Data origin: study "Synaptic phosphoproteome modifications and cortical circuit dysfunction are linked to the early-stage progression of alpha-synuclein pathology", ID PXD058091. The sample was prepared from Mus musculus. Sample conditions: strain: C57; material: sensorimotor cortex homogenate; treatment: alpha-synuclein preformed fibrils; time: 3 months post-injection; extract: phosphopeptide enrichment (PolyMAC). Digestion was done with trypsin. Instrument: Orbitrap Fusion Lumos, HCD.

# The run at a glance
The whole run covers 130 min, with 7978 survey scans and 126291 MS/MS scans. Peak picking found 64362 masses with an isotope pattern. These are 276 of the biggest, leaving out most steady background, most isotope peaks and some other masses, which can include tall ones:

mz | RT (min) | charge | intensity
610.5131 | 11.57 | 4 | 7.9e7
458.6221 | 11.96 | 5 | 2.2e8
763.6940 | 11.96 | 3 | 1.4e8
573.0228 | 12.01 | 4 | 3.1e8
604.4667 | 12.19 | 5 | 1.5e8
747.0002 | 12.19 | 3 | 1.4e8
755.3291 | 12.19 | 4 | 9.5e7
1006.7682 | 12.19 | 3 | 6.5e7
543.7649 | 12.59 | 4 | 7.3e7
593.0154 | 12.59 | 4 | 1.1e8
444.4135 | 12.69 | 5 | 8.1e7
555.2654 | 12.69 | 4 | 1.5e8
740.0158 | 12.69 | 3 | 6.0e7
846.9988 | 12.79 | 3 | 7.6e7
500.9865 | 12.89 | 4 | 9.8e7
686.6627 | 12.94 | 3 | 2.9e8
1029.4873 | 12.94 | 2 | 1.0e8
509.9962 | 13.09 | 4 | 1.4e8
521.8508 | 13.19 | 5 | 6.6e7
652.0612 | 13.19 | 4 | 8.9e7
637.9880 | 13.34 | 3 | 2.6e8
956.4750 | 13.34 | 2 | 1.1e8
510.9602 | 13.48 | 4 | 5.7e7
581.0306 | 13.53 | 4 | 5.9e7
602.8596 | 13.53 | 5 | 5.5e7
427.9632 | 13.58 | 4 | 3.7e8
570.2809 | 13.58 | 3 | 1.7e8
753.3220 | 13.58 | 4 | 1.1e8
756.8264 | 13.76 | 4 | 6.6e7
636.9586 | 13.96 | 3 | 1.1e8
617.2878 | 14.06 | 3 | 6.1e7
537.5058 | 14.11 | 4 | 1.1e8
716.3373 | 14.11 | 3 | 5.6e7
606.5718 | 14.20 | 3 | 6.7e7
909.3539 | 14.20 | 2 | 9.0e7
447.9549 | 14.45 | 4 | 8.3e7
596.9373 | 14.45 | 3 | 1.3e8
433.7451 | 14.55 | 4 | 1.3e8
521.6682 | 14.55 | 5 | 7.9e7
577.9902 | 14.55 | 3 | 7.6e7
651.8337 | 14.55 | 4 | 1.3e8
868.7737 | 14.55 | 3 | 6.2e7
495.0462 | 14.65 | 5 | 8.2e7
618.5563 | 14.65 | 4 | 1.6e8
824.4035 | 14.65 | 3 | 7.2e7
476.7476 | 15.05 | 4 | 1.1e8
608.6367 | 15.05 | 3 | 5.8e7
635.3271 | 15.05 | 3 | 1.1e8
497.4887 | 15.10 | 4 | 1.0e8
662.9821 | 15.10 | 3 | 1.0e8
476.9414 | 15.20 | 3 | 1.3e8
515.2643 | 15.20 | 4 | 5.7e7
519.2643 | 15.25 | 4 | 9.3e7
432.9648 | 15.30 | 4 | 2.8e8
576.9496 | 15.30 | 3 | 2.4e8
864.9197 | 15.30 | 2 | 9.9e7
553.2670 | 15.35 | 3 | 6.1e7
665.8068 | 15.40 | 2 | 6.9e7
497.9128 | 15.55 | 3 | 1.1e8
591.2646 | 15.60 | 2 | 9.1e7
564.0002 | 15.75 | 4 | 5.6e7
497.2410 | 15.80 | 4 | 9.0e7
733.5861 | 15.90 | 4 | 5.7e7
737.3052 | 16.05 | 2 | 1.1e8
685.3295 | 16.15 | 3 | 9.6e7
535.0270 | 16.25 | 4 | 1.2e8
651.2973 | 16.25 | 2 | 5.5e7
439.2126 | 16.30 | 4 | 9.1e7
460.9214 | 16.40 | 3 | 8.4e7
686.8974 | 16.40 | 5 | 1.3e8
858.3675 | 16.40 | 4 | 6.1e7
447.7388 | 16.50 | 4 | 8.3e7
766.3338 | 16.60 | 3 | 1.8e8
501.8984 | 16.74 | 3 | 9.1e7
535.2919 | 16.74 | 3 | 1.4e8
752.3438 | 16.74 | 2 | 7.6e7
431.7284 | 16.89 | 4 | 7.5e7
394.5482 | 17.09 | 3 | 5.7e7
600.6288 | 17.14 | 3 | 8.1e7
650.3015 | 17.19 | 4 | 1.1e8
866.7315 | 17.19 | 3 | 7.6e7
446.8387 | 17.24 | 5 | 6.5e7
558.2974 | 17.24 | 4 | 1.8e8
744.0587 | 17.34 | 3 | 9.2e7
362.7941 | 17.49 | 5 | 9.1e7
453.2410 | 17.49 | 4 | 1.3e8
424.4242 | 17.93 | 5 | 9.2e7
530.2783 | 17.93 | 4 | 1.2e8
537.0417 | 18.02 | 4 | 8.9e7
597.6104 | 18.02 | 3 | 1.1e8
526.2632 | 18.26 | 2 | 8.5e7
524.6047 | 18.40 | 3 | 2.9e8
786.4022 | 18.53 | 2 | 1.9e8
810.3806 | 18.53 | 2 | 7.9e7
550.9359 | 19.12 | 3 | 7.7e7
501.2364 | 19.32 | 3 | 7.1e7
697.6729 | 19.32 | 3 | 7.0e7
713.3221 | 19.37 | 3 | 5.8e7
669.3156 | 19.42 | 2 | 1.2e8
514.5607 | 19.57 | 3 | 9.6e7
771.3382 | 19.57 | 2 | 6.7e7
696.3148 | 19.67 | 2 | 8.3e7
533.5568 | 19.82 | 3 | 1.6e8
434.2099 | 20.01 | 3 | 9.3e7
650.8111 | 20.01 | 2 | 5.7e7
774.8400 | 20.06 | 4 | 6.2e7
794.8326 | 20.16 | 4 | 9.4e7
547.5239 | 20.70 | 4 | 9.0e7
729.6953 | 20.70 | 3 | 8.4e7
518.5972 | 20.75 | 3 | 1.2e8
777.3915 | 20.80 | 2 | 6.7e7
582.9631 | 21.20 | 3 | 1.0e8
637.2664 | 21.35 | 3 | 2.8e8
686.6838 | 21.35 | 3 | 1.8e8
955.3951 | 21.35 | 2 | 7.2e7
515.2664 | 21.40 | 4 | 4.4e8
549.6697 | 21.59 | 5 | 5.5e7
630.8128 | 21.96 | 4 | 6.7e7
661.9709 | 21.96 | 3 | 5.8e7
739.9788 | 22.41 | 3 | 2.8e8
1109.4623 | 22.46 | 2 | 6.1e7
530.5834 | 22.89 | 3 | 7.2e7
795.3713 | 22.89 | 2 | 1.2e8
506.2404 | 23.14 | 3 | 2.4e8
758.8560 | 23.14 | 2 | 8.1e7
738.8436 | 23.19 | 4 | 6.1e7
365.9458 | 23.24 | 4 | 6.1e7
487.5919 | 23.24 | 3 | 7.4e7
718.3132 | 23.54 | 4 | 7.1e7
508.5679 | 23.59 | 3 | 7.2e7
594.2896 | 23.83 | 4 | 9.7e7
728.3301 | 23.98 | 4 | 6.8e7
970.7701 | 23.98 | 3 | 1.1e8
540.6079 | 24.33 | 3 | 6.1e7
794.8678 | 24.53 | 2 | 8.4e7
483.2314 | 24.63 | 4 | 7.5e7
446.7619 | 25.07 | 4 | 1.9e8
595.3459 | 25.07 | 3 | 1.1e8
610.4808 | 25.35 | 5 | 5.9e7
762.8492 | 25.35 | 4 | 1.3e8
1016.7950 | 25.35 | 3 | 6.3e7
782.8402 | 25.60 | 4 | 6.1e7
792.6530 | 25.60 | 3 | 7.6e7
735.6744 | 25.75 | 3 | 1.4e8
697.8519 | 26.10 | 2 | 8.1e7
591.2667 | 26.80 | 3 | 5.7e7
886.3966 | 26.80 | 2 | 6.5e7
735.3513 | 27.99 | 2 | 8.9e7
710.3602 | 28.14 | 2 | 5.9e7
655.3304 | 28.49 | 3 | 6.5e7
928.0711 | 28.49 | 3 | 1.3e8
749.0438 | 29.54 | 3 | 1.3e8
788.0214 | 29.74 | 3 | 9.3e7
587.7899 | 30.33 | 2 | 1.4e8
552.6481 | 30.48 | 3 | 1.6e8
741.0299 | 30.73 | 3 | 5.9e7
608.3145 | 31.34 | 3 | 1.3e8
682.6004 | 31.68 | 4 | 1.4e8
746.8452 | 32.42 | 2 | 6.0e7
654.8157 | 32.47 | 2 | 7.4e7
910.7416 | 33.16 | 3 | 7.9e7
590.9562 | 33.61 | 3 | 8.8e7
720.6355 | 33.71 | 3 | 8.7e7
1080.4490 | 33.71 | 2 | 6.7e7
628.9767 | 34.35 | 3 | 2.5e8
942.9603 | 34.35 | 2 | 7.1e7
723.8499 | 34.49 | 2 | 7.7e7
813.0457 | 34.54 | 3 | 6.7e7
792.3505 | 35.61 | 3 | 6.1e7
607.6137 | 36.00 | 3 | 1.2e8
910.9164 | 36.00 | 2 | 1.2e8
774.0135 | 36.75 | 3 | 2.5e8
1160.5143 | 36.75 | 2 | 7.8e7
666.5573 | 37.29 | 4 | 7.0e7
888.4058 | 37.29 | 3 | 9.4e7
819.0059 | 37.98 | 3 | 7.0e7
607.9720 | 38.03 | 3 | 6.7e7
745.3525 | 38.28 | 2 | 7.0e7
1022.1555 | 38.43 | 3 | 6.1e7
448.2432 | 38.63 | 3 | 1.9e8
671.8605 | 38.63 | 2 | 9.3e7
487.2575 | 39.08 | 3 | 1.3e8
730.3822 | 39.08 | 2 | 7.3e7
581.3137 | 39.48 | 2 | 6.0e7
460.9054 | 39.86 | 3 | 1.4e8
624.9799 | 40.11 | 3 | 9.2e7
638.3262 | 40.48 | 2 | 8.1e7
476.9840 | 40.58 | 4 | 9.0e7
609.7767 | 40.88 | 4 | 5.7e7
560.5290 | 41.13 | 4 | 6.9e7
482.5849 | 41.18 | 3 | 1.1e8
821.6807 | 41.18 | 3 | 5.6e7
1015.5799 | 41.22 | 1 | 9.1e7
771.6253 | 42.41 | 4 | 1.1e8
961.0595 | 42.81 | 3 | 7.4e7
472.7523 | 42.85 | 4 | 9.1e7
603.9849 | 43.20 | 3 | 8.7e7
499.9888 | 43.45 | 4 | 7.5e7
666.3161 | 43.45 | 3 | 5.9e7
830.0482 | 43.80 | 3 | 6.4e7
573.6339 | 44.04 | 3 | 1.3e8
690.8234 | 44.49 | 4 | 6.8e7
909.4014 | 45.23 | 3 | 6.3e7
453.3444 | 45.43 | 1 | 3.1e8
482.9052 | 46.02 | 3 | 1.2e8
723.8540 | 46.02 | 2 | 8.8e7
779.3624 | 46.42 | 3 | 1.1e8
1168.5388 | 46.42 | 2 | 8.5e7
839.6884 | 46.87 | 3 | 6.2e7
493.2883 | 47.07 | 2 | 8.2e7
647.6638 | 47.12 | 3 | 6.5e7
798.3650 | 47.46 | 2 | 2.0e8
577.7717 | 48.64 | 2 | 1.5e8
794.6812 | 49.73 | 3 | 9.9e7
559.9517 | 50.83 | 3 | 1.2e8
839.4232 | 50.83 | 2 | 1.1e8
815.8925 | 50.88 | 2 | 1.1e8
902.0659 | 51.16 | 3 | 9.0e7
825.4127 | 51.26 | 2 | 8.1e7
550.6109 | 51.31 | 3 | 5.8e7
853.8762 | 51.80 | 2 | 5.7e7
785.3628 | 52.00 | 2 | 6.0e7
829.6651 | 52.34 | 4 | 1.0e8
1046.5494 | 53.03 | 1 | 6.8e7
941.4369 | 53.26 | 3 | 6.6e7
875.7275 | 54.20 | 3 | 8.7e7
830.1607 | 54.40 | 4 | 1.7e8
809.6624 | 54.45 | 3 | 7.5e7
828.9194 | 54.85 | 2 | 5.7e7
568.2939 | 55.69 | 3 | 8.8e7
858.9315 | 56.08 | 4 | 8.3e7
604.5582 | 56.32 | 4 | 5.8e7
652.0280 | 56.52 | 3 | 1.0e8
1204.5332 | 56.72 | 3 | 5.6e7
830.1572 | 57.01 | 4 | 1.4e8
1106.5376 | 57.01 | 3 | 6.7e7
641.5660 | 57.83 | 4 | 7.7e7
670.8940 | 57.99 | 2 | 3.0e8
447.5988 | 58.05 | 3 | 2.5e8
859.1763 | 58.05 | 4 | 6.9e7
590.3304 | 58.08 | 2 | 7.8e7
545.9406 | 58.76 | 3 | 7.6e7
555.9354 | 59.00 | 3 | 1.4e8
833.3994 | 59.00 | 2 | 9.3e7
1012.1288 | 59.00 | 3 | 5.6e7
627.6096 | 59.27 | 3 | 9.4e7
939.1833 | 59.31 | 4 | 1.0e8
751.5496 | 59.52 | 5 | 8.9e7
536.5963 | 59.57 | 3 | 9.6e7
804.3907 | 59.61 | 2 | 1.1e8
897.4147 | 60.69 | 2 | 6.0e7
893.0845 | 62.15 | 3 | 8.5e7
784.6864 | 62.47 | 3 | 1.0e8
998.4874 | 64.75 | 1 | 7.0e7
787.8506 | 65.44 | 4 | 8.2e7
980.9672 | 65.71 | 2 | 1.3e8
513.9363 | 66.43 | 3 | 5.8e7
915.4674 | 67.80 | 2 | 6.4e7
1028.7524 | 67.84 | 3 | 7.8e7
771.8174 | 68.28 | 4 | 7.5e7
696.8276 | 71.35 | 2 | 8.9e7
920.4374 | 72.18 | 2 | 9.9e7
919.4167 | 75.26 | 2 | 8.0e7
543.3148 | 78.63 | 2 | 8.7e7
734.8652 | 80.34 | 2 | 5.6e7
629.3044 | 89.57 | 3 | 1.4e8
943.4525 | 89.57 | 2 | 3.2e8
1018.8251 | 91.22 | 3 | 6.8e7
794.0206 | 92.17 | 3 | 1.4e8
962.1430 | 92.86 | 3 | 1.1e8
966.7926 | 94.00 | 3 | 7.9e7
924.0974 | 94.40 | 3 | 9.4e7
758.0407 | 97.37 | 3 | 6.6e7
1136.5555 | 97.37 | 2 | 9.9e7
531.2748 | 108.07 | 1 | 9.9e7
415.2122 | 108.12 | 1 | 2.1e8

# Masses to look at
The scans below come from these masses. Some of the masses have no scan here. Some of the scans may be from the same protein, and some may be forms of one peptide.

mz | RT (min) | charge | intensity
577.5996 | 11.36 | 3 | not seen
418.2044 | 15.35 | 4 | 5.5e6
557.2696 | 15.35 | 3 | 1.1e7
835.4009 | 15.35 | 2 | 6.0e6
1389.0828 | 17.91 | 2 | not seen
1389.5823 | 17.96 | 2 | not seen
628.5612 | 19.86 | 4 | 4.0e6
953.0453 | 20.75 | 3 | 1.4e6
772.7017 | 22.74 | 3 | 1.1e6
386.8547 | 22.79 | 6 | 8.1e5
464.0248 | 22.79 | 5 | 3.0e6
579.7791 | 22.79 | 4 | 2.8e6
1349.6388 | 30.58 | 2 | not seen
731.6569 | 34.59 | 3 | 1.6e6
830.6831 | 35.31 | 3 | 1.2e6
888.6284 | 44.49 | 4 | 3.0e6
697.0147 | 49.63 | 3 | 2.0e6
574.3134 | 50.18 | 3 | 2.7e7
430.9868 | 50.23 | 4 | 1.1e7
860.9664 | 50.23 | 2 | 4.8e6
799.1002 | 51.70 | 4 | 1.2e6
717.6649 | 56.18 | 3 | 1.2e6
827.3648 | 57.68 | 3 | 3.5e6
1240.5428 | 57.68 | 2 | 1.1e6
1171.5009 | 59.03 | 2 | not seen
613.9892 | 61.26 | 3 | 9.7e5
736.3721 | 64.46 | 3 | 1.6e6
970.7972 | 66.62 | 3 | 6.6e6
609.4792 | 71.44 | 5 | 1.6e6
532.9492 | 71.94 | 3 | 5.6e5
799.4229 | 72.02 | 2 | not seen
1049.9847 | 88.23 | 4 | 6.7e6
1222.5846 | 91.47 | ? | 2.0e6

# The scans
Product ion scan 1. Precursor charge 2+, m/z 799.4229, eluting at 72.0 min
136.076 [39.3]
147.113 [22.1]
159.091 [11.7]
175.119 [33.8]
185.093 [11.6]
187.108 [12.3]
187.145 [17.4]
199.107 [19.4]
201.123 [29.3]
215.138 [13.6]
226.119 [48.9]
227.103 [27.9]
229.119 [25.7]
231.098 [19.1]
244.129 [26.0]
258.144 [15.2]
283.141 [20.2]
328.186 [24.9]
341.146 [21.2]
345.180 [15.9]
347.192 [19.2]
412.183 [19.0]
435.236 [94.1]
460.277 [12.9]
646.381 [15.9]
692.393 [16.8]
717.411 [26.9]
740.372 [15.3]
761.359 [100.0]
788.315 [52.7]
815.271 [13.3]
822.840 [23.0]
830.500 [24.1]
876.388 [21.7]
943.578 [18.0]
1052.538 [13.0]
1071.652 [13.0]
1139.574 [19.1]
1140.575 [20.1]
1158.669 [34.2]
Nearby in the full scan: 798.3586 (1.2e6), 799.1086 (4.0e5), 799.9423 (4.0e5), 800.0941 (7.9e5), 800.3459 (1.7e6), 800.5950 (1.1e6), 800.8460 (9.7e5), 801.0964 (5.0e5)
Candidates:
- DKTLSSVFNVEMVK as its M+1 isotope: fair, 75%
- other: speculative, 25%
Ion assignments: y(1)+ = 147.113 | y(9)+ = 1052.538 | y(10)+ = 1139.574 | b(2)+ = 244.129 | b(3)+ = 345.180 | b(2)-H2O+ = 226.119 | b(2)-NH3+ = 227.103 | y(10)+ iso1 = 1140.575

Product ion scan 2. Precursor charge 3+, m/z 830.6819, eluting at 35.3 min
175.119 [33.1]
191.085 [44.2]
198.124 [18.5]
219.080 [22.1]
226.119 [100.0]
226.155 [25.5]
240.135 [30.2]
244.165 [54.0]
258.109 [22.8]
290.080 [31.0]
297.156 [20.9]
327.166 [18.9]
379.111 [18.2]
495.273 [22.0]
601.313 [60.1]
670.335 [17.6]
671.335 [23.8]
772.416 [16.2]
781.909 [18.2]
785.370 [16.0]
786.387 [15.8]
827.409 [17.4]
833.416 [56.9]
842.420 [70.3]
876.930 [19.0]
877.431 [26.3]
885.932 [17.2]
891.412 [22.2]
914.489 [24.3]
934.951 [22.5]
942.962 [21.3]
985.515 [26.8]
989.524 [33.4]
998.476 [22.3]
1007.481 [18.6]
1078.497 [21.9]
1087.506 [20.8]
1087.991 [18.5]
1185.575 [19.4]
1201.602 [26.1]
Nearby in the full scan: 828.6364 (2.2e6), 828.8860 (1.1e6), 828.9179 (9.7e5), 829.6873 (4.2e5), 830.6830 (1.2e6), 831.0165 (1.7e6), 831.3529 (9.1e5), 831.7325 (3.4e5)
Candidates:
- SMC[+57.0215]ENSPQTSS[+79.9663]PDLSSEELRR: fair, 65%
- SMC[+57.0215]ENSPQTS[+79.9663]SPDLSSEELRR: speculative, 15%
- SMC[+57.0215]ENSPQT[+79.9663]SSPDLSSEELRR: speculative, 10%
Positional isomers that this scan does not fully resolve.
Ion assignments for the leading candidate: y(1)+ = 175.119 | y(8)++ = 495.273 | y(10)++ = 601.313 | y(15)++ = 891.412 | b(2)+ = 219.080 | b(3)+ = 379.111 | y(15)-H3PO4++ = 842.420 | y(16)-H3PO4++ = 885.932 | y(17)-H3PO4++ = 942.962 | y(18)-H3PO4++ = 1007.481 | a(2)+ = 191.085 | int. PQT = 327.166

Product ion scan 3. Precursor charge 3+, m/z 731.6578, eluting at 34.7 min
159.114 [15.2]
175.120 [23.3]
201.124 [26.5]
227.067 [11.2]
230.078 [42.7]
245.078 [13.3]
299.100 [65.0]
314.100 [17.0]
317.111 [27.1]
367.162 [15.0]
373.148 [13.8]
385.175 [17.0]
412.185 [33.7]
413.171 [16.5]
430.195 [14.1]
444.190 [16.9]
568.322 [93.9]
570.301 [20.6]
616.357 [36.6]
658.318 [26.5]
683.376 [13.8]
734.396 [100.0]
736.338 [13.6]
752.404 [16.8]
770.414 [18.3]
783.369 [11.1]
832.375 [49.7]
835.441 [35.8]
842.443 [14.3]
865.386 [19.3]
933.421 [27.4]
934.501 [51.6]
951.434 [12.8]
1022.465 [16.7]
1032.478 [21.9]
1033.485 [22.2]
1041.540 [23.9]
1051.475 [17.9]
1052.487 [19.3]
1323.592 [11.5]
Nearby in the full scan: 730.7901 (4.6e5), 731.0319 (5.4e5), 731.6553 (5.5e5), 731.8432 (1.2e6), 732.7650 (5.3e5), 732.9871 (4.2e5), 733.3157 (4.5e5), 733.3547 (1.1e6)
Candidates:
- EDSVVAETQLASHS[+79.9663]PEEQR as its M+1 isotope: fair, 70%
- EDSVVAETQLAS[+79.9663]HSPEEQR as its M+1 isotope: speculative, 15%
Positional isomers that this scan does not fully resolve.
Ion assignments for the leading candidate: y(1)+ = 175.120 | y(5)+ = 658.318 | b(2)+ = 245.078 | y(8)-H3PO4+ = 951.434 | y(9)-H3PO4+ = 1022.465 | b(2)-H2O+ = 227.067 | b(3)-H2O+ = 314.100 | b(4)-H2O+ = 413.171

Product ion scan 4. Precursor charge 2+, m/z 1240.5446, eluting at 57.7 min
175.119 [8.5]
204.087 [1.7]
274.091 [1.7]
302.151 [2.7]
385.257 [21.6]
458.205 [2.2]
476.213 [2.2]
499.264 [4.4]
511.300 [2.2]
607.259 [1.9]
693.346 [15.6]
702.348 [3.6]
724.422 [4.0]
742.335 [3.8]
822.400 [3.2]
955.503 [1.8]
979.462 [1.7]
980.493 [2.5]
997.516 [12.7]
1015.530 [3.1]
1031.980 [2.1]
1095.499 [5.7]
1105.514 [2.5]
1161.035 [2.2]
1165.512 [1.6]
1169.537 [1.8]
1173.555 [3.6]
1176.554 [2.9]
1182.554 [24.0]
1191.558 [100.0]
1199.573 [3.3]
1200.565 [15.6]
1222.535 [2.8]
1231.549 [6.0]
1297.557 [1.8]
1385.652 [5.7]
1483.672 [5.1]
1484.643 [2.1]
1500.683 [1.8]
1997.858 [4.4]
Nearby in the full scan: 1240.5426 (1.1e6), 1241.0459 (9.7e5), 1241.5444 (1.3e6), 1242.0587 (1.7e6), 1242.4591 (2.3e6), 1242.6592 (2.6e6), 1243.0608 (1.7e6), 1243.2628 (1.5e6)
Candidates:
- ATFSSMSGLDSVSDSGEGRGS[+79.9663]PLR: good, 90%
Ion assignments: y(1)+ = 175.119 | y(3)+ = 385.257 | y(7)+ = 822.400 | y(10)+ = 1095.499 | y(12)+ = 1297.557 | y(14)+ = 1483.672 | y(14)++ = 742.335 | y(5)-H3PO4+ = 511.300 | y(7)-H3PO4+ = 724.422 | y(10)-H3PO4+ = 997.516 | y(12)-H3PO4+ = 1199.573 | y(14)-H3PO4++ = 693.346 | y(21)-H3PO4++ = 1031.980 | y(22)-H3PO4++ = 1105.514 | b(3)-H2O+ = 302.151 | b(5)-H2O+ = 476.213 | b(6)-H2O+ = 607.259 | b(12)-H2O+ = 1165.512 | b(21)-H3PO4+ = 1997.858 | p-H3PO4++ = 1191.558 | p-H2O++ = 1231.549

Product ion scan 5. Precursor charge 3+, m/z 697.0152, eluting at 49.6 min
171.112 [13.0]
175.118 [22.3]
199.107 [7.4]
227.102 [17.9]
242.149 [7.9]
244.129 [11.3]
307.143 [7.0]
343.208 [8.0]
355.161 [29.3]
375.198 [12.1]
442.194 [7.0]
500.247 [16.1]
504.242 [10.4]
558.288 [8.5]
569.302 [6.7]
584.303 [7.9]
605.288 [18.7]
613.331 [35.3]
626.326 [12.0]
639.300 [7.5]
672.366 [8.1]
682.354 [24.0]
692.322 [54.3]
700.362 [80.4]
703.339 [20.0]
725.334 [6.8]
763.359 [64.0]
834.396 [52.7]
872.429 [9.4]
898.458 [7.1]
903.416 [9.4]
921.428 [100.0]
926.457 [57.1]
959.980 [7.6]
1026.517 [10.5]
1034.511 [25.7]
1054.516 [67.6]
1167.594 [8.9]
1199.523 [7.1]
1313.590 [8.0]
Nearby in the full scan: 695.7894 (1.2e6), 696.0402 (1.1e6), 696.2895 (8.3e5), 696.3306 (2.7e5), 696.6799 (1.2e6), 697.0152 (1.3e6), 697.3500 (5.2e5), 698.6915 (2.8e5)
Candidates:
- VAAINVAHLEEADEGPEPAR as its M+1 isotope: tentative, 50%
- VAAIN[+0.9840]VAHLEEADEGPEPAR: speculative, 35%
- other: speculative, 15%
The extra dalton could be deamidation or an isotope peak.
Ion assignments for the leading candidate: y(1)+ = 175.118 | y(3)+ = 343.208 | y(5)+ = 569.302 | y(6)+ = 626.326 | y(11)+ = 1199.523 | y(13)++ = 725.334 | b(2)+ = 171.112 | b(3)+ = 242.149
Further peaks fit a co-eluting peptide: DRVEISPEQLSAASTEAER, charge 3, m/z 696.68; its peaks: y(3)+ = 375.198 | b(4)+ = 500.247 | y(4)+ = 504.242 | y(5)+ = 605.288 | b(5)+ = 613.331 | y(6)+ = 692.322 | b(6)+ = 700.362 | y(7)+ = 763.359 | y(8)+ = 834.396 | y(9)+ = 921.428 | b(8)+ = 926.457 | y(10)+ = 1034.511 | b(9)+ = 1054.516 | b(10)+ = 1167.594

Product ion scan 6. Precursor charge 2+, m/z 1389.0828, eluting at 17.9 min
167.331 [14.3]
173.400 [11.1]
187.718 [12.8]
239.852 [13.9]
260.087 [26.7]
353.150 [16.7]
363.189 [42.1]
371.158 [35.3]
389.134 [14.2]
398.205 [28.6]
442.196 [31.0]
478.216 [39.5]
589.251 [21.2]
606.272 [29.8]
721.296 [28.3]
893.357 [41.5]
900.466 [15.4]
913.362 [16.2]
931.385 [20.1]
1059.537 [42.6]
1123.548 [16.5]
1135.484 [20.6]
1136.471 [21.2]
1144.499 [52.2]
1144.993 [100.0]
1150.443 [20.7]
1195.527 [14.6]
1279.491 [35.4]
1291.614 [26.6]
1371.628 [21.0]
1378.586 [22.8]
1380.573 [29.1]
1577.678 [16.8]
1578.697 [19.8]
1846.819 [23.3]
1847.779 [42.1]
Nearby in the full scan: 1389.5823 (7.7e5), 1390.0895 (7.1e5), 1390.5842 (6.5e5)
Candidates:
- SGDETPGSEAPGDKAVEEQGDDQDSEK: firm, 99%
Ion assignments: y(3)+ = 363.189 | y(4)+ = 478.216 | y(5)+ = 606.272 | y(6)+ = 721.296 | y(8)+ = 893.357 | y(10)+ = 1150.443 | y(11)+ = 1279.491 | y(12)+ = 1378.586 | y(14)+ = 1577.678 | y(17)+ = 1846.819 | y(22)++ = 1144.499 | b(3)+ = 260.087 | b(4)+ = 389.134 | y(5)-NH3+ = 589.251 | y(22)-H2O++ = 1135.484 | b(10)-H2O+ = 913.362 | p-NH3++ = 1380.573 | int. PGSE = 371.158 | int. PGDK = 398.205 | int. PGSEA = 442.196 | y(22)++ iso1 = 1144.993

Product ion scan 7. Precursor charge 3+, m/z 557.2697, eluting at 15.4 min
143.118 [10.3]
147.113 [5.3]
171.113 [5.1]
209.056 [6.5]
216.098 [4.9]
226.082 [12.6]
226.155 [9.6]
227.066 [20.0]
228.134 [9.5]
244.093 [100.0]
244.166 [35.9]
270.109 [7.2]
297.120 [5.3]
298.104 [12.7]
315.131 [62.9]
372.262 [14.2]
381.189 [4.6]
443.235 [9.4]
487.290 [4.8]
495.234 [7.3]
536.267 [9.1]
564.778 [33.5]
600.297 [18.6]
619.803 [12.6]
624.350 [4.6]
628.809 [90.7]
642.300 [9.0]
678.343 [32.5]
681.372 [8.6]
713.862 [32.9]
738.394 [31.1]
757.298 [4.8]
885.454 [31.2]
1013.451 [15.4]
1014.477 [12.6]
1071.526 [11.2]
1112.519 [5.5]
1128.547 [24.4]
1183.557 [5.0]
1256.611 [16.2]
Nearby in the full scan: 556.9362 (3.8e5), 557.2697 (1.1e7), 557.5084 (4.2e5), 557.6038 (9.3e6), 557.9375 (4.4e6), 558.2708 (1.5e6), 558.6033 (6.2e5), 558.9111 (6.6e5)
Candidates:
- DQAVGAGGEFGGHDKPK: firm, 99%
Ion assignments: y(1)+ = 147.113 | y(2)+ = 244.166 | y(3)+ = 372.262 | y(4)+ = 487.290 | y(5)+ = 624.350 | y(6)+ = 681.372 | y(7)+ = 738.394 | y(8)+ = 885.454 | y(8)++ = 443.235 | y(10)+ = 1071.526 | y(10)++ = 536.267 | y(11)+ = 1128.547 | y(11)++ = 564.778 | y(12)++ = 600.297 | y(13)+ = 1256.611 | y(13)++ = 628.809 | y(14)++ = 678.343 | y(15)++ = 713.862 | b(2)+ = 244.093 | b(3)+ = 315.131 | y(2)-H2O+ = 226.155 | y(13)-H2O++ = 619.803 | b(2)-H2O+ = 226.082 | b(2)-NH3+ = 227.066 | b(3)-H2O+ = 297.120 | b(3)-NH3+ = 298.104 | a(2)+ = 216.098 | int. AV-CO = 143.118 | int. AV = 171.113 | int. AVG = 228.134 | int. HDK = 381.189

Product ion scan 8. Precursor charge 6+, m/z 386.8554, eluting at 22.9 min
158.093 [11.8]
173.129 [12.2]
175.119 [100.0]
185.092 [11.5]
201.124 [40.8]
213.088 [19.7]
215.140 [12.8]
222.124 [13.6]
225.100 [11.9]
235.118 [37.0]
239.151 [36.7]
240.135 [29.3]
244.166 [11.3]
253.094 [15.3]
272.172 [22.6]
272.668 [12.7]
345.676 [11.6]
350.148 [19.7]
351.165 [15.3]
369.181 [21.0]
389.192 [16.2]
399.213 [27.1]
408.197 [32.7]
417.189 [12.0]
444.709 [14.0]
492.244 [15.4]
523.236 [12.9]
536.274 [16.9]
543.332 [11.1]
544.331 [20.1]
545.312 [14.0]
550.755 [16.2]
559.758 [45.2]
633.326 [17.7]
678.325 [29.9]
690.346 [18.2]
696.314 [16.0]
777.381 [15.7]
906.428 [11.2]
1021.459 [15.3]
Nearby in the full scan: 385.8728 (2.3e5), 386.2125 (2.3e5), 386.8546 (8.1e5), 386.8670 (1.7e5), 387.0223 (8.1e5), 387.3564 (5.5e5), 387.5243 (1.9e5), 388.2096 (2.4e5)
Candidates:
- APHDFQFVQKPDESGPHSHR: firm, 99%
Ion assignments: y(1)+ = 175.119 | y(3)+ = 399.213 | y(4)+ = 536.274 | y(5)+ = 633.326 | y(6)+ = 690.346 | y(6)++ = 345.676 | y(7)+ = 777.381 | y(7)++ = 389.192 | y(8)+ = 906.428 | y(9)+ = 1021.459 | y(10)++ = 559.758 | b(6)+ = 696.314 | y(1)-NH3+ = 158.093 | y(8)-H2O++ = 444.709 | y(10)-H2O++ = 550.755 | int. PD-CO = 185.092 | int. PD = 213.088 | int. HS = 225.100 | int. PH = 235.118 | int. HD = 253.094 | int. PHD = 350.148

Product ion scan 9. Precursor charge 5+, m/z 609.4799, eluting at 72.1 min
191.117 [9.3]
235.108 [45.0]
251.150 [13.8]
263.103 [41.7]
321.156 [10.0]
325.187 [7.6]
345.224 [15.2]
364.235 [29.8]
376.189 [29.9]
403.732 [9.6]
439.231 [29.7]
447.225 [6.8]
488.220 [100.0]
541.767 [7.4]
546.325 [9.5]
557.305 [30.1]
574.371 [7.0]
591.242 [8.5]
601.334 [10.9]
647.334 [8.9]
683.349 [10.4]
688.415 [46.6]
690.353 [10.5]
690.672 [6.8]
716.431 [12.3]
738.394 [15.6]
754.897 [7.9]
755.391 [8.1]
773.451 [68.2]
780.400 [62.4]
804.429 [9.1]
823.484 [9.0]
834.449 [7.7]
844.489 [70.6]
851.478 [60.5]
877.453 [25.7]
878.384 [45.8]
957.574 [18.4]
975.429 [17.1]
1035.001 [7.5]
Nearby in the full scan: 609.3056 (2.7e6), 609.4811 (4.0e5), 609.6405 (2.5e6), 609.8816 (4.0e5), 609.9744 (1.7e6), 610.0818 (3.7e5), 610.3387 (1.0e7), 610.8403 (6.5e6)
Candidates:
- DFYLATS[+79.9663]PPDSFLDDHHLTRPHPER: speculative, 35%
- DFY[+79.9663]LATSPPDSFLDDHHLTRPHPER: speculative, 15%
- DFYLAT[+79.9663]SPPDSFLDDHHLTRPHPER: speculative, 10%
- other: tentative, 40%
Positional isomers that this scan does not fully resolve.
Ion assignments for the leading candidate: y(17)++ = 1035.001 | b(2)+ = 263.103 | a(2)+ = 235.108

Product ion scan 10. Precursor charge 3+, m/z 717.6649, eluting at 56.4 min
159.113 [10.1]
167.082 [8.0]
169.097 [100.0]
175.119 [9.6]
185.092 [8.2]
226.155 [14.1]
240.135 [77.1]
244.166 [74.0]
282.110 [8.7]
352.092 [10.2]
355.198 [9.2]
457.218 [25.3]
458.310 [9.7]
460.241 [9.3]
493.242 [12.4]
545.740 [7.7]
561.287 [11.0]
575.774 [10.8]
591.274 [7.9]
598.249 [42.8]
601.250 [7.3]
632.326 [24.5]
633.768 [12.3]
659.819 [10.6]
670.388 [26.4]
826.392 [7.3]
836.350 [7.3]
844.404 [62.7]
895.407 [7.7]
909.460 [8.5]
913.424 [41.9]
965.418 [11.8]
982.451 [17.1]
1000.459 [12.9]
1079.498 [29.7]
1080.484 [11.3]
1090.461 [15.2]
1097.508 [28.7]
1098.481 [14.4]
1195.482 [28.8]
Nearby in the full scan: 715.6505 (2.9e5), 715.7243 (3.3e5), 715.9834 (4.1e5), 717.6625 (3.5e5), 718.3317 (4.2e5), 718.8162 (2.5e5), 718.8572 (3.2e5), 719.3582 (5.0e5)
Candidates:
- S[+79.9663]VSYHLSPEENSAPDALVR: tentative, 40%
- SVSYHLS[+79.9663]PEENSAPDALVR: speculative, 20%
- SVSYHLSPEENS[+79.9663]APDALVR: speculative, 15%
- other: speculative, 25%
Positional isomers that this scan does not fully resolve.
Ion assignments for the leading candidate: y(1)+ = 175.119 | y(4)+ = 458.310 | y(6)+ = 670.388 | b(2)-H3PO4+ = 169.097 | b(7)-H2O+ = 836.350 | b(9)-H3PO4+ = 982.451

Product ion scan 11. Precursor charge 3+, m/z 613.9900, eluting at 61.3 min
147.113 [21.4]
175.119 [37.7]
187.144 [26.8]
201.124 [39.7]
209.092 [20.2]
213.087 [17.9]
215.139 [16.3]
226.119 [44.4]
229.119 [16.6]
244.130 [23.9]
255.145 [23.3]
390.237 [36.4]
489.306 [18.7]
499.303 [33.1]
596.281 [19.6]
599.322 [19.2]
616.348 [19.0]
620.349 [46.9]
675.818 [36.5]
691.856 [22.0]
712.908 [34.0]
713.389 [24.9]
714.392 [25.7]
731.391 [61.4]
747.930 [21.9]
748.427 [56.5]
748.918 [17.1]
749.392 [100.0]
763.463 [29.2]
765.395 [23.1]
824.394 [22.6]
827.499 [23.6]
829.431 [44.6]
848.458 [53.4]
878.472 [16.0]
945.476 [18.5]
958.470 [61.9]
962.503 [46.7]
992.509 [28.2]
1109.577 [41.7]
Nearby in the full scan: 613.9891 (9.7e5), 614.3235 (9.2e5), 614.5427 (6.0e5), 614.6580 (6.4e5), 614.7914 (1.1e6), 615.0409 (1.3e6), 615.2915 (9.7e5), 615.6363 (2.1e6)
Candidates:
- DKTLSSVFNVEMVKDK: firm, 99%
Ion assignments: y(1)+ = 147.113 | y(3)+ = 390.237 | y(4)+ = 489.306 | y(5)+ = 620.349 | y(6)+ = 749.392 | y(7)+ = 848.458 | y(8)+ = 962.503 | y(9)+ = 1109.577 | y(12)++ = 691.856 | b(2)+ = 244.130 | b(7)+ = 731.391 | b(8)+ = 878.472 | b(9)+ = 992.509 | y(8)-NH3+ = 945.476 | b(2)-H2O+ = 226.119 | b(7)-H2O+ = 713.389 | int. TL-CO = 187.144 | int. LS = 201.124 | int. TL = 215.139 | int. VE = 229.119

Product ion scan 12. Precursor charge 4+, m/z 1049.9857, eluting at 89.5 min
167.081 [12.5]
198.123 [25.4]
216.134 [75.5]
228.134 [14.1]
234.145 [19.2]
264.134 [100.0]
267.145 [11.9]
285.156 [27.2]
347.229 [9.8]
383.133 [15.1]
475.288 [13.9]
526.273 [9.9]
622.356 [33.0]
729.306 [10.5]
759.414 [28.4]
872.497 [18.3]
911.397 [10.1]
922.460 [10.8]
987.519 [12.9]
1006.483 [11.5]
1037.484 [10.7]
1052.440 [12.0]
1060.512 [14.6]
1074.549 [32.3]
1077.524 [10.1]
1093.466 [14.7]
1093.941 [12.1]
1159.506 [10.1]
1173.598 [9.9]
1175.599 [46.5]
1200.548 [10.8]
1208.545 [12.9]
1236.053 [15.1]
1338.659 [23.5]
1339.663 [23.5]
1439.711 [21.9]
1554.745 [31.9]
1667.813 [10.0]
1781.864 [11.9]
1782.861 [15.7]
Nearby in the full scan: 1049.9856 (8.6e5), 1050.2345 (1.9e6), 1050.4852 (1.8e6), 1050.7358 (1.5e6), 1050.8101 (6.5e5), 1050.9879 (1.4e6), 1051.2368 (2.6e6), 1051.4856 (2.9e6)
Candidates:
- SKS[+79.9663]PPPPEEEAKDEEEDQTLVNLDTYTSDLHFQISK: fair, 65%
- S[+79.9663]KSPPPPEEEAKDEEEDQTLVNLDTYTSDLHFQISK: speculative, 20%
Positional isomers that this scan does not fully resolve.
Ion assignments for the leading candidate: y(2)+ = 234.145 | y(3)+ = 347.229 | y(4)+ = 475.288 | y(5)+ = 622.356 | y(6)+ = 759.414 | y(7)+ = 872.497 | y(8)+ = 987.519 | y(9)+ = 1074.549 | y(10)+ = 1175.599 | y(11)+ = 1338.659 | y(12)+ = 1439.711 | y(13)+ = 1554.745 | y(14)+ = 1667.813 | y(15)+ = 1781.864 | b(2)+ = 216.134 | b(3)+ = 383.133 | b(2)-H2O+ = 198.123 | b(3)-H3PO4+ = 285.156 | b(19)-NH3++ = 1093.941 | int. NL = 228.134 | int. LHFQ = 526.273 | y(11)+ iso1 = 1339.663 | y(15)+ iso1 = 1782.861

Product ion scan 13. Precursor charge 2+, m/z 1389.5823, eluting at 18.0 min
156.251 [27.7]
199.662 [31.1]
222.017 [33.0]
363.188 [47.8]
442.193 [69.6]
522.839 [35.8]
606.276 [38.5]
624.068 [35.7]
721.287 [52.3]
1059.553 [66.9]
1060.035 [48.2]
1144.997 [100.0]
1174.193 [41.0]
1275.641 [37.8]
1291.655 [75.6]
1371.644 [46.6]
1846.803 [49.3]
Candidates:
- SGDETPGSEAPGDKAVEEQGDDQDSEK as its M+1 isotope: tentative, 60%
- other: tentative, 40%
Ion assignments: y(3)+ = 363.188 | y(5)+ = 606.276 | y(6)+ = 721.287 | y(17)+ = 1846.803 | int. PGSEA = 442.193

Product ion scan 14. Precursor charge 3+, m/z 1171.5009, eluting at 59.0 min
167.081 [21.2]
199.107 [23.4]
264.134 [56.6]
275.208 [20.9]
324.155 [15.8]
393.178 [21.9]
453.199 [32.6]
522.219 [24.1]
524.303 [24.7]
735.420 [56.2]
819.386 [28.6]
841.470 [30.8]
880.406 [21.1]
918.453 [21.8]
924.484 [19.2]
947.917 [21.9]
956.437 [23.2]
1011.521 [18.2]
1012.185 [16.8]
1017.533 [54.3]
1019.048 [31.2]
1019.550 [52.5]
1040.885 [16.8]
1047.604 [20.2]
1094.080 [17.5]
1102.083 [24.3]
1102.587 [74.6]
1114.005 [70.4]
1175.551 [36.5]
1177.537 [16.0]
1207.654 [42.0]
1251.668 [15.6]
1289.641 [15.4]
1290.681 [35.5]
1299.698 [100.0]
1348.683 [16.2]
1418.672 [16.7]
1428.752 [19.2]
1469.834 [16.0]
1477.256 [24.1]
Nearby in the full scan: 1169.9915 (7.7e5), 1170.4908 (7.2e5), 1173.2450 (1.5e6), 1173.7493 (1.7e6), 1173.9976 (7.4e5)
Candidates: not identified

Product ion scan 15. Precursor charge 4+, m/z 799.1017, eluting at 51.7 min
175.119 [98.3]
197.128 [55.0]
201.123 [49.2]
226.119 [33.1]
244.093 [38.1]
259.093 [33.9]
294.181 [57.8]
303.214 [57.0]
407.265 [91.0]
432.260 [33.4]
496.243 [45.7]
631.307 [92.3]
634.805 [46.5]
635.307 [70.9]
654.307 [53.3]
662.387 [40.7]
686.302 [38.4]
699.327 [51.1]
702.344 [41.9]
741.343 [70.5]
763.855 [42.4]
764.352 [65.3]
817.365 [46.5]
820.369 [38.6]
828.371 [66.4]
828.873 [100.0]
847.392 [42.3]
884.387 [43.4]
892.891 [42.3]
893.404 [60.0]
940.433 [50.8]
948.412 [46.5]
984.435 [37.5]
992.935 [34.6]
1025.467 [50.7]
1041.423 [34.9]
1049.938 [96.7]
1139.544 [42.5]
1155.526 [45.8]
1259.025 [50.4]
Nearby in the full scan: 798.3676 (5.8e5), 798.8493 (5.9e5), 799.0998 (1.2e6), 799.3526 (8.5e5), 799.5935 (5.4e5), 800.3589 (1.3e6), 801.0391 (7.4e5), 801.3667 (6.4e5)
Candidates:
- TAPPVLPTGY[+79.9663]DSEEEEESRPMSYDEKR as its M+1 isotope: tentative, 55%
- T[+79.9663]APPVLPTGYDSEEEEESRPMSYDEKR as its M+1 isotope: speculative, 15%
- TAPPVLPT[+79.9663]GYDSEEEEESRPMSYDEKR as its M+1 isotope: speculative, 10%
- TAPPVLPTGYDS[+79.9663]EEEEESRPMSYDEKR as its M+1 isotope: speculative, 5%
Positional isomers that this scan does not fully resolve.
Ion assignments for the leading candidate: y(1)+ = 175.119 | y(2)+ = 303.214 | y(3)+ = 432.260 | y(8)+ = 1025.467 | y(10)++ = 634.805 | y(11)++ = 699.327 | y(12)++ = 763.855 | y(13)++ = 828.371 | y(14)++ = 892.891 | y(14)-NH3++ = 884.387 | y(15)-H2O++ = 948.412 | y(17)-NH3++ = 1049.938 | int. PPV = 294.181 | int. PPVL = 407.265 | y(10)++ iso1 = 635.307 | y(12)++ iso1 = 764.352 | y(13)++ iso1 = 828.873

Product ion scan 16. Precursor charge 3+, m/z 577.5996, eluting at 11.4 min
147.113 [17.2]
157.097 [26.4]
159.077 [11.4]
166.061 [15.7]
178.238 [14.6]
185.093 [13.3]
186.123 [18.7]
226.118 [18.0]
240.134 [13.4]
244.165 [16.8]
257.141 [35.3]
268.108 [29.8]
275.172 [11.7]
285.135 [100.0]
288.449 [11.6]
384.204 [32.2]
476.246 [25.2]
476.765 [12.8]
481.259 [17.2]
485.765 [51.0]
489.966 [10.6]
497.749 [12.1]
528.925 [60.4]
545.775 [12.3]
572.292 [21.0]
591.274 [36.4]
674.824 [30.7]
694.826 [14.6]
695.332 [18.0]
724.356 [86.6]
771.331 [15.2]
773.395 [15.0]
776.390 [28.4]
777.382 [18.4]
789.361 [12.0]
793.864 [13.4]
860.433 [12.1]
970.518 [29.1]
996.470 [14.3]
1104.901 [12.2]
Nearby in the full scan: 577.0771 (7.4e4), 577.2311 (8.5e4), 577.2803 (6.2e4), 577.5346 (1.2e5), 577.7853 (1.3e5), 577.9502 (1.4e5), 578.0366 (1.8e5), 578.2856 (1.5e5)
Candidates: not identified

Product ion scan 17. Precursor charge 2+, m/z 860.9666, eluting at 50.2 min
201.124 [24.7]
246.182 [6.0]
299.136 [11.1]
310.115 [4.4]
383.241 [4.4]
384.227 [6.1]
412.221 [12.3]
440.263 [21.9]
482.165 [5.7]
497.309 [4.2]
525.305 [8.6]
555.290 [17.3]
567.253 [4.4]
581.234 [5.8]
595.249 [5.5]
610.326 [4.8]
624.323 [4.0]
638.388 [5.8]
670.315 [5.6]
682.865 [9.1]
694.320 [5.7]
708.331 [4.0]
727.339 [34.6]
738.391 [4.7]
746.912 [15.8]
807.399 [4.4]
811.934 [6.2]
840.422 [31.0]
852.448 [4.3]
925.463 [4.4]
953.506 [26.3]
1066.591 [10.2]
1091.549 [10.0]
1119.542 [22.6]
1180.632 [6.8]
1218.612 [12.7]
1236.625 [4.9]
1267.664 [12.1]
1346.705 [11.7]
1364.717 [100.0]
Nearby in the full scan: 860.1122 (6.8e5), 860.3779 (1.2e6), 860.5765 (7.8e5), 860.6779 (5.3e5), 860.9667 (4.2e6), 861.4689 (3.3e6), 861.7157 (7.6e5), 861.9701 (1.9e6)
Candidates:
- DIKPSNLLLGDDGHVK: firm, 99%
Ion assignments: y(2)+ = 246.182 | y(3)+ = 383.241 | y(4)+ = 440.263 | y(5)+ = 555.290 | y(6)+ = 670.315 | y(7)+ = 727.339 | y(8)+ = 840.422 | y(9)+ = 953.506 | y(10)+ = 1066.591 | y(11)+ = 1180.632 | y(12)+ = 1267.664 | y(13)+ = 1364.717 | y(13)++ = 682.865 | y(14)++ = 746.912 | y(13)-H2O+ = 1346.705 | a(2)+ = 201.124 | p-NH3++ = 852.448 | int. PSN = 299.136 | int. DGH = 310.115 | int. PSNL = 412.221 | int. PSNLL = 525.305 | int. PSNLLL = 638.388

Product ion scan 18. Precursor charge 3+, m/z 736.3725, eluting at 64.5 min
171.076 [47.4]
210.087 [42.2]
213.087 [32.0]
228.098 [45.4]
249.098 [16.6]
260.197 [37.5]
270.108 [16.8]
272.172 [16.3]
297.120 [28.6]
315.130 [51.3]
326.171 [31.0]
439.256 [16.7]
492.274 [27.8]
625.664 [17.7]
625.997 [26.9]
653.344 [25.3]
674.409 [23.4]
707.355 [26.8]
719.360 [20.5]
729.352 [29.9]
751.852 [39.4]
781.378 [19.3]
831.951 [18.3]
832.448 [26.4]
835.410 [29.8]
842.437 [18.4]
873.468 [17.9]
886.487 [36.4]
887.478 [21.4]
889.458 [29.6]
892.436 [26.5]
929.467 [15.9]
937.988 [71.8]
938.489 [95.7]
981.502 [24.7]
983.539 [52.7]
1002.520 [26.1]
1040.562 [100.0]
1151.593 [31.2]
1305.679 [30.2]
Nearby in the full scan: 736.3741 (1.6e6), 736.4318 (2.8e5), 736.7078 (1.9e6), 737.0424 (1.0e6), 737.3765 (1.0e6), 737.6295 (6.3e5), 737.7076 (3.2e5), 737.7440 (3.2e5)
Candidates:
- GSTSPDLLMHQGPPDTAEIIK: firm, 99%
Ion assignments: y(2)+ = 260.197 | y(6)+ = 674.409 | y(8)+ = 886.487 | y(9)+ = 983.539 | y(9)++ = 492.274 | y(10)+ = 1040.562 | y(12)+ = 1305.679 | y(12)++ = 653.344 | y(15)++ = 831.951 | y(16)++ = 889.458 | y(17)++ = 937.988 | y(18)++ = 981.502 | y(11)-NH3+ = 1151.593 | y(17)-NH3++ = 929.467 | b(3)-H2O+ = 228.098 | b(4)-H2O+ = 315.130 | int. PD = 213.087 | int. PDL = 326.171 | int. PDLL = 439.256 | int. PDLLMH = 707.355 | y(15)++ iso1 = 832.448 | y(17)++ iso1 = 938.489

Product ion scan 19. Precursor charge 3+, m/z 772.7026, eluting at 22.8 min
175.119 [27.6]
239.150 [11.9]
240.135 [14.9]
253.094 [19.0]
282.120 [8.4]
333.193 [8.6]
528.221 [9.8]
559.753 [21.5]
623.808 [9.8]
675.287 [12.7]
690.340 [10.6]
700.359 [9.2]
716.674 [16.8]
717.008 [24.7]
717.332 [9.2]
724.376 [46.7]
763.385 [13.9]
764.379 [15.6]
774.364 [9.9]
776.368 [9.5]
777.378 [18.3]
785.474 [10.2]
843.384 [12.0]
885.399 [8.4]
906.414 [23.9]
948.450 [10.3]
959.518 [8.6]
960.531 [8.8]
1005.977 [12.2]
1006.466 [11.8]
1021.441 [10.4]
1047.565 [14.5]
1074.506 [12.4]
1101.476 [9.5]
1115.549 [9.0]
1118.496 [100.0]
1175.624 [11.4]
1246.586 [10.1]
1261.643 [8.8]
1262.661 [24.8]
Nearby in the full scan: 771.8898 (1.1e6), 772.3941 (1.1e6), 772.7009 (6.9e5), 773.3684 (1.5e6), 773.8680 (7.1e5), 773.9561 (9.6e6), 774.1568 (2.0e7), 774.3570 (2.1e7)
The same neutral mass as scan 8, at another charge and at about the same time. Recurring here: scan 8's y(1)+, y(6)+, y(7)+, y(8)+, y(9)+ and y(10)++.
Candidates:
- APHDFQFVQKPDESGPHSHR: firm, 99%
Ion assignments: y(1)+ = 175.119 | y(6)+ = 690.340 | y(7)+ = 777.378 | y(8)+ = 906.414 | y(9)+ = 1021.441 | y(10)+ = 1118.496 | y(10)++ = 559.753 | y(11)+ = 1246.586 | y(11)++ = 623.808 | y(16)++ = 948.450 | y(17)++ = 1005.977 | y(18)++ = 1074.506 | y(18)+++ = 716.674 | b(7)+ = 843.384 | y(10)-NH3+ = 1101.476 | int. HD = 253.094 | int. HDFQ = 528.221 | y(18)+++ iso1 = 717.008

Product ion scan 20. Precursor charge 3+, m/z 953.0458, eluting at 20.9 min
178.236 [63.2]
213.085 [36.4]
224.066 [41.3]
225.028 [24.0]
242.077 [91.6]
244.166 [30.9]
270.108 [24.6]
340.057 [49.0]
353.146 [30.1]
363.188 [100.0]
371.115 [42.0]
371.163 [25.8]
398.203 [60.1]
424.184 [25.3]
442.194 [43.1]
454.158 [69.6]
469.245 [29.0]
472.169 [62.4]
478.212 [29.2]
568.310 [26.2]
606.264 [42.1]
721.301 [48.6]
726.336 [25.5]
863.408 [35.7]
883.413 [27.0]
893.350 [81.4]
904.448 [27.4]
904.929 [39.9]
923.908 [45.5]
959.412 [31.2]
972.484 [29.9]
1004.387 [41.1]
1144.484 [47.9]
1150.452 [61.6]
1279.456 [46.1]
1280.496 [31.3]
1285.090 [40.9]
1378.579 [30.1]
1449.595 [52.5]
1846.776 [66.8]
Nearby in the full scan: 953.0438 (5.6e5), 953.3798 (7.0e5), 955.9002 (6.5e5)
Against scan 6, this peptide measures about 79.96 Da heavier. The peaks in common include scan 6's y(3)+, y(4)+, y(5)+, y(6)+, y(8)+, y(10)+, y(12)+ and y(22)++. Shifted by that mass: that scan's b(3)+ to 340.057.
Candidates:
- S[+79.9663]GDETPGSEAPGDKAVEEQGDDQDSEK: good, 90%
- SGDET[+79.9663]PGSEAPGDKAVEEQGDDQDSEK: speculative, 10%
Positional isomers that this scan does not fully resolve.
Ion assignments for the leading candidate: y(3)+ = 363.188 | y(4)+ = 478.212 | y(5)+ = 606.264 | y(6)+ = 721.301 | y(8)+ = 893.350 | y(10)+ = 1150.452 | y(12)+ = 1378.579 | y(13)+ = 1449.595 | y(17)+ = 1846.776 | y(17)++ = 923.908 | y(18)++ = 959.412 | y(22)++ = 1144.484 | b(2)+ = 225.028 | b(3)+ = 340.057 | y(9)-NH3+ = 1004.387 | b(3)-H3PO4+ = 242.077 | b(4)-H3PO4+ = 371.115 | b(5)-H3PO4+ = 472.169 | int. PGD = 270.108 | int. PGDK = 398.203 | int. PGSEA = 442.194 | int. PGDKA = 469.245 | int. PGDKAV = 568.310

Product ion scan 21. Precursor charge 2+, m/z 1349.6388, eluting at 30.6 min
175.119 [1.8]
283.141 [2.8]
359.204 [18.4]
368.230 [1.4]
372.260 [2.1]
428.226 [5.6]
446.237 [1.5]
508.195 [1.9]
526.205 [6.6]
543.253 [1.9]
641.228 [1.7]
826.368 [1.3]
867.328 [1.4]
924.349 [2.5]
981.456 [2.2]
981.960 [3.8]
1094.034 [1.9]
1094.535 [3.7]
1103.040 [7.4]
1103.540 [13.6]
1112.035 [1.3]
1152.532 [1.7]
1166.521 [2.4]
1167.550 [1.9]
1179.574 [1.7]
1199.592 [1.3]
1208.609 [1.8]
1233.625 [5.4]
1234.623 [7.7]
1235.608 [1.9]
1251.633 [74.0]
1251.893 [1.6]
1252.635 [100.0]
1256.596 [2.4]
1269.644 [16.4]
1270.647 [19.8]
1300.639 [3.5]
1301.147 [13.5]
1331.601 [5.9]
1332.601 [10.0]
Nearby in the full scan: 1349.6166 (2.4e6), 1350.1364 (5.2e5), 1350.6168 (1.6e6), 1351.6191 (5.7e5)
Candidates:
- GGAPLPPSGS[+79.9663]KDQAVGAGGEFGGHDKPK: speculative, 30%
- GGAPLPPS[+79.9663]GSKDQAVGAGGEFGGHDKPK: speculative, 30%
- other: tentative, 40%
Positional isomers that this scan does not fully resolve.
Ion assignments for the leading candidate: y(3)+ = 372.260 | y(12)+ = 1199.592 | y(13)+ = 1256.596 | b(4)+ = 283.141 | y(23)-H3PO4++ = 1103.040 | p-H3PO4++ = 1300.639 | y(23)-H3PO4++ iso1 = 1103.540

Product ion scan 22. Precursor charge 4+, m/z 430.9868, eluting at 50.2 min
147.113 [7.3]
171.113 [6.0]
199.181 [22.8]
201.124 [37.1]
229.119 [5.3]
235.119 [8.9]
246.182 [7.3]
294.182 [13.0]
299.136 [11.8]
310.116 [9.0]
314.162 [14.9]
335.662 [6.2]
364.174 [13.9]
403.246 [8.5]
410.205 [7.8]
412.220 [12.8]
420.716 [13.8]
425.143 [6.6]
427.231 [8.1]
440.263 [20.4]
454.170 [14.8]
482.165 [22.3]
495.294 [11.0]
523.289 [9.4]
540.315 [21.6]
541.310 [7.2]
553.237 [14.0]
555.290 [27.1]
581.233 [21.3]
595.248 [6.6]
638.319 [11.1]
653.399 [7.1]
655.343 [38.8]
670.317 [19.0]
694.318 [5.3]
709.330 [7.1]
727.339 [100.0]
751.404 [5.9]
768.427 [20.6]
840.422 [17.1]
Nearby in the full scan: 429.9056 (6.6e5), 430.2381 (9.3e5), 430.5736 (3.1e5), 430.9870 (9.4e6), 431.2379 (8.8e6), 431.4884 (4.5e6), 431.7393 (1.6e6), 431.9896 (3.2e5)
Same neutral mass as scan 17, at another charge and at about the same time. Shared peaks include scan 17's y(2)+, y(4)+, y(5)+, y(6)+, y(7)+ and y(8)+.
Candidates:
- DIKPSNLLLGDDGHVK: firm, 99%
Ion assignments: y(1)+ = 147.113 | y(2)+ = 246.182 | y(4)+ = 440.263 | y(5)+ = 555.290 | y(6)+ = 670.317 | y(6)++ = 335.662 | y(7)+ = 727.339 | y(7)++ = 364.174 | y(8)+ = 840.422 | y(8)++ = 420.716 | b(2)+ = 229.119 | b(6)+ = 655.343 | b(7)+ = 768.427 | y(7)-H2O+ = 709.330 | b(5)-H2O+ = 523.289 | b(6)-NH3+ = 638.319 | b(7)-NH3+ = 751.404 | a(2)+ = 201.124 | int. LG = 171.113 | int. PSN = 299.136 | int. DGH = 310.116 | int. PSNL = 412.220 | int. DDGH = 425.143 | int. KPSN = 427.231

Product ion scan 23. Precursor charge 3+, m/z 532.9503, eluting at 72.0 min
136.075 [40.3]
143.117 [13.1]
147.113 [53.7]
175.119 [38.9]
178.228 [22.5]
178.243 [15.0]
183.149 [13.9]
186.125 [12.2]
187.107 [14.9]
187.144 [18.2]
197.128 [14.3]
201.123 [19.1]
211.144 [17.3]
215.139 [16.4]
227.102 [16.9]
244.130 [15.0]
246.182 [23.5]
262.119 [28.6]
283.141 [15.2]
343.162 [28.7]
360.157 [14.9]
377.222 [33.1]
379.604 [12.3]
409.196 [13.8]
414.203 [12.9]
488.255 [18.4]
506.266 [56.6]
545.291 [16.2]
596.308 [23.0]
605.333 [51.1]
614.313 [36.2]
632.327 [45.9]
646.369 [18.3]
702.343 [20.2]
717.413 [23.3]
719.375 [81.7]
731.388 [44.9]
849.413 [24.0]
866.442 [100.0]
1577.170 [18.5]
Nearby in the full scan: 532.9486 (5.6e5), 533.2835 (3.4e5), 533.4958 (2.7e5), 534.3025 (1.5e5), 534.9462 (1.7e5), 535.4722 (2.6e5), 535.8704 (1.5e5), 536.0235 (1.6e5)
Relative to scan 11, the neutral mass is about 243.12 Da lighter. Recurring here: scan 11's b(2)+, b(7)+ and y(1)+. Shifted by that mass: scan 11's y(4)+ to 246.182 (y(2)+ here), y(5)+ to 377.222 (y(3)+ here), y(6)+ to 506.266 (y(4)+ here), y(7)+ to 605.333 (y(5)+ here), y(8)+ to 719.375 (y(6)+ here).
Candidates:
- DKTLSSVFNVEMVK: firm, 99%
Ion assignments: y(1)+ = 147.113 | y(2)+ = 246.182 | y(3)+ = 377.222 | y(4)+ = 506.266 | y(5)+ = 605.333 | y(6)+ = 719.375 | y(7)+ = 866.442 | b(2)+ = 244.130 | b(5)+ = 545.291 | b(6)+ = 632.327 | b(7)+ = 731.388 | y(4)-H2O+ = 488.255 | y(6)-NH3+ = 702.343 | y(7)-NH3+ = 849.413 | b(2)-NH3+ = 227.102 | b(6)-H2O+ = 614.313 | int. SV = 187.107 | int. TL-CO = 187.144 | int. TL-H2O = 197.128 | int. LS = 201.123 | int. TL = 215.139 | int. FN = 262.119 | int. NVE = 343.162 | int. VEM = 360.157

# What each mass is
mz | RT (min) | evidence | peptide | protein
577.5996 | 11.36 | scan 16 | unassigned | -
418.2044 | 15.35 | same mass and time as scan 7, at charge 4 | DQAVGAGGEFGGHDKPK | Slc32a1
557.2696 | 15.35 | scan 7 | DQAVGAGGEFGGHDKPK | Slc32a1
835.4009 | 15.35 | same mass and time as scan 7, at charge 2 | DQAVGAGGEFGGHDKPK | Slc32a1
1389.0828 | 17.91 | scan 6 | SGDETPGSEAPGDKAVEEQGDDQDSEK | Hnrnpul2
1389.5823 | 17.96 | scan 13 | SGDETPGSEAPGDKAVEEQGDDQDSEK as its M+1 isotope (uncertain) | Hnrnpul2, if the peptide is right
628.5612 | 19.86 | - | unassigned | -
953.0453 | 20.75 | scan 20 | S[+79.9663]GDETPGSEAPGDKAVEEQGDDQDSEK (site uncertain) | Hnrnpul2
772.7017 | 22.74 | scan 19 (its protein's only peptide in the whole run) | APHDFQFVQKPDESGPHSHR | Dpp9 (rests on one peptide)
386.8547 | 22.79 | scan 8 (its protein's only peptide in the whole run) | APHDFQFVQKPDESGPHSHR | Dpp9 (rests on one peptide)
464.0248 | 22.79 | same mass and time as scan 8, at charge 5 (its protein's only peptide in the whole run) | APHDFQFVQKPDESGPHSHR | Dpp9 (rests on one peptide)
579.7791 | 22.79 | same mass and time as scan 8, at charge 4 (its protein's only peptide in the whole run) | APHDFQFVQKPDESGPHSHR | Dpp9 (rests on one peptide)
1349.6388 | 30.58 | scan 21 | GGAPLPPSGS[+79.9663]KDQAVGAGGEFGGHDKPK (only a guess) | Slc32a1, if the peptide is right
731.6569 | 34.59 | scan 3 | EDSVVAETQLASHS[+79.9663]PEEQR as its M+1 isotope (site uncertain) | Lmo7
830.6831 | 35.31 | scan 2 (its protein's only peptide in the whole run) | SMC[+57.0215]ENSPQTSS[+79.9663]PDLSSEELRR (site uncertain) | Atxn3 (rests on one peptide)
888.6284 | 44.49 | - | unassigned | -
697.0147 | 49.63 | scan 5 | VAAINVAHLEEADEGPEPAR as its M+1 isotope (uncertain) | Camkk1
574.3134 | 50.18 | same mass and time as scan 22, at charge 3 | DIKPSNLLLGDDGHVK | Camkk1
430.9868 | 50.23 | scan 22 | DIKPSNLLLGDDGHVK | Camkk1
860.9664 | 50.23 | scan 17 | DIKPSNLLLGDDGHVK | Camkk1
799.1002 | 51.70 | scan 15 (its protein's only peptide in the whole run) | TAPPVLPTGY[+79.9663]DSEEEEESRPMSYDEKR as its M+1 isotope (site uncertain) | Brd2 (rests on one peptide)
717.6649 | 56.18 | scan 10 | S[+79.9663]VSYHLSPEENSAPDALVR (only a guess) | Ppp1r16a, if the peptide is right
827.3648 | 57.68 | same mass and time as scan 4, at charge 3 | ATFSSMSGLDSVSDSGEGRGS[+79.9663]PLR | Lmo7
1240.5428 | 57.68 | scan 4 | ATFSSMSGLDSVSDSGEGRGS[+79.9663]PLR | Lmo7
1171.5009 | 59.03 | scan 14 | unassigned | -
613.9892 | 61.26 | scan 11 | DKTLSSVFNVEMVKDK | Atpaf1
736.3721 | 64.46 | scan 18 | GSTSPDLLMHQGPPDTAEIIK | Kgd4
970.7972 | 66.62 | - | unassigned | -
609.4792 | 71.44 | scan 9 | DFYLATS[+79.9663]PPDSFLDDHHLTRPHPER (only a guess) | Prkaa1, if the peptide is right
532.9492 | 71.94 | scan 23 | DKTLSSVFNVEMVK | Atpaf1
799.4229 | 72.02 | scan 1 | DKTLSSVFNVEMVK as its M+1 isotope (uncertain) | Atpaf1, if the peptide is right
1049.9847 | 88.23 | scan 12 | SKS[+79.9663]PPPPEEEAKDEEEDQTLVNLDTYTSDLHFQISK (site uncertain) | Hnrnpul2
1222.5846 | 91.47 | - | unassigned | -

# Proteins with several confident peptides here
- Scans 3 and 4: 2 peptides of LIM domain only 7 (Lmo7, A0AAQ4VMW3). These scans cover residues 800-818 and 1000-1023 of its 1713 residues.
- Scans 5, 17 and 22: 2 peptides of Calcium/calmodulin-dependent protein kinase kinase 1 (Camkk1, Q8VBY2). These scans cover residues 20-39 and 275-290 of its 505 residues.
- Scans 6, 12 and 20: 2 peptides of Heterogeneous nuclear ribonucleoprotein U-like protein 2 (Hnrnpul2, Q00PI9). These scans cover residues 159-185 and 224-259 of its 745 residues. Scan 13 may belong here too.
- Scans 11 and 23: 2 peptides of ATP synthase mitochondrial F1 complex assembly factor 1 (Atpaf1, Q811I0). These scans cover residues 137-152 of its 324 residues. Scan 1 may belong here too.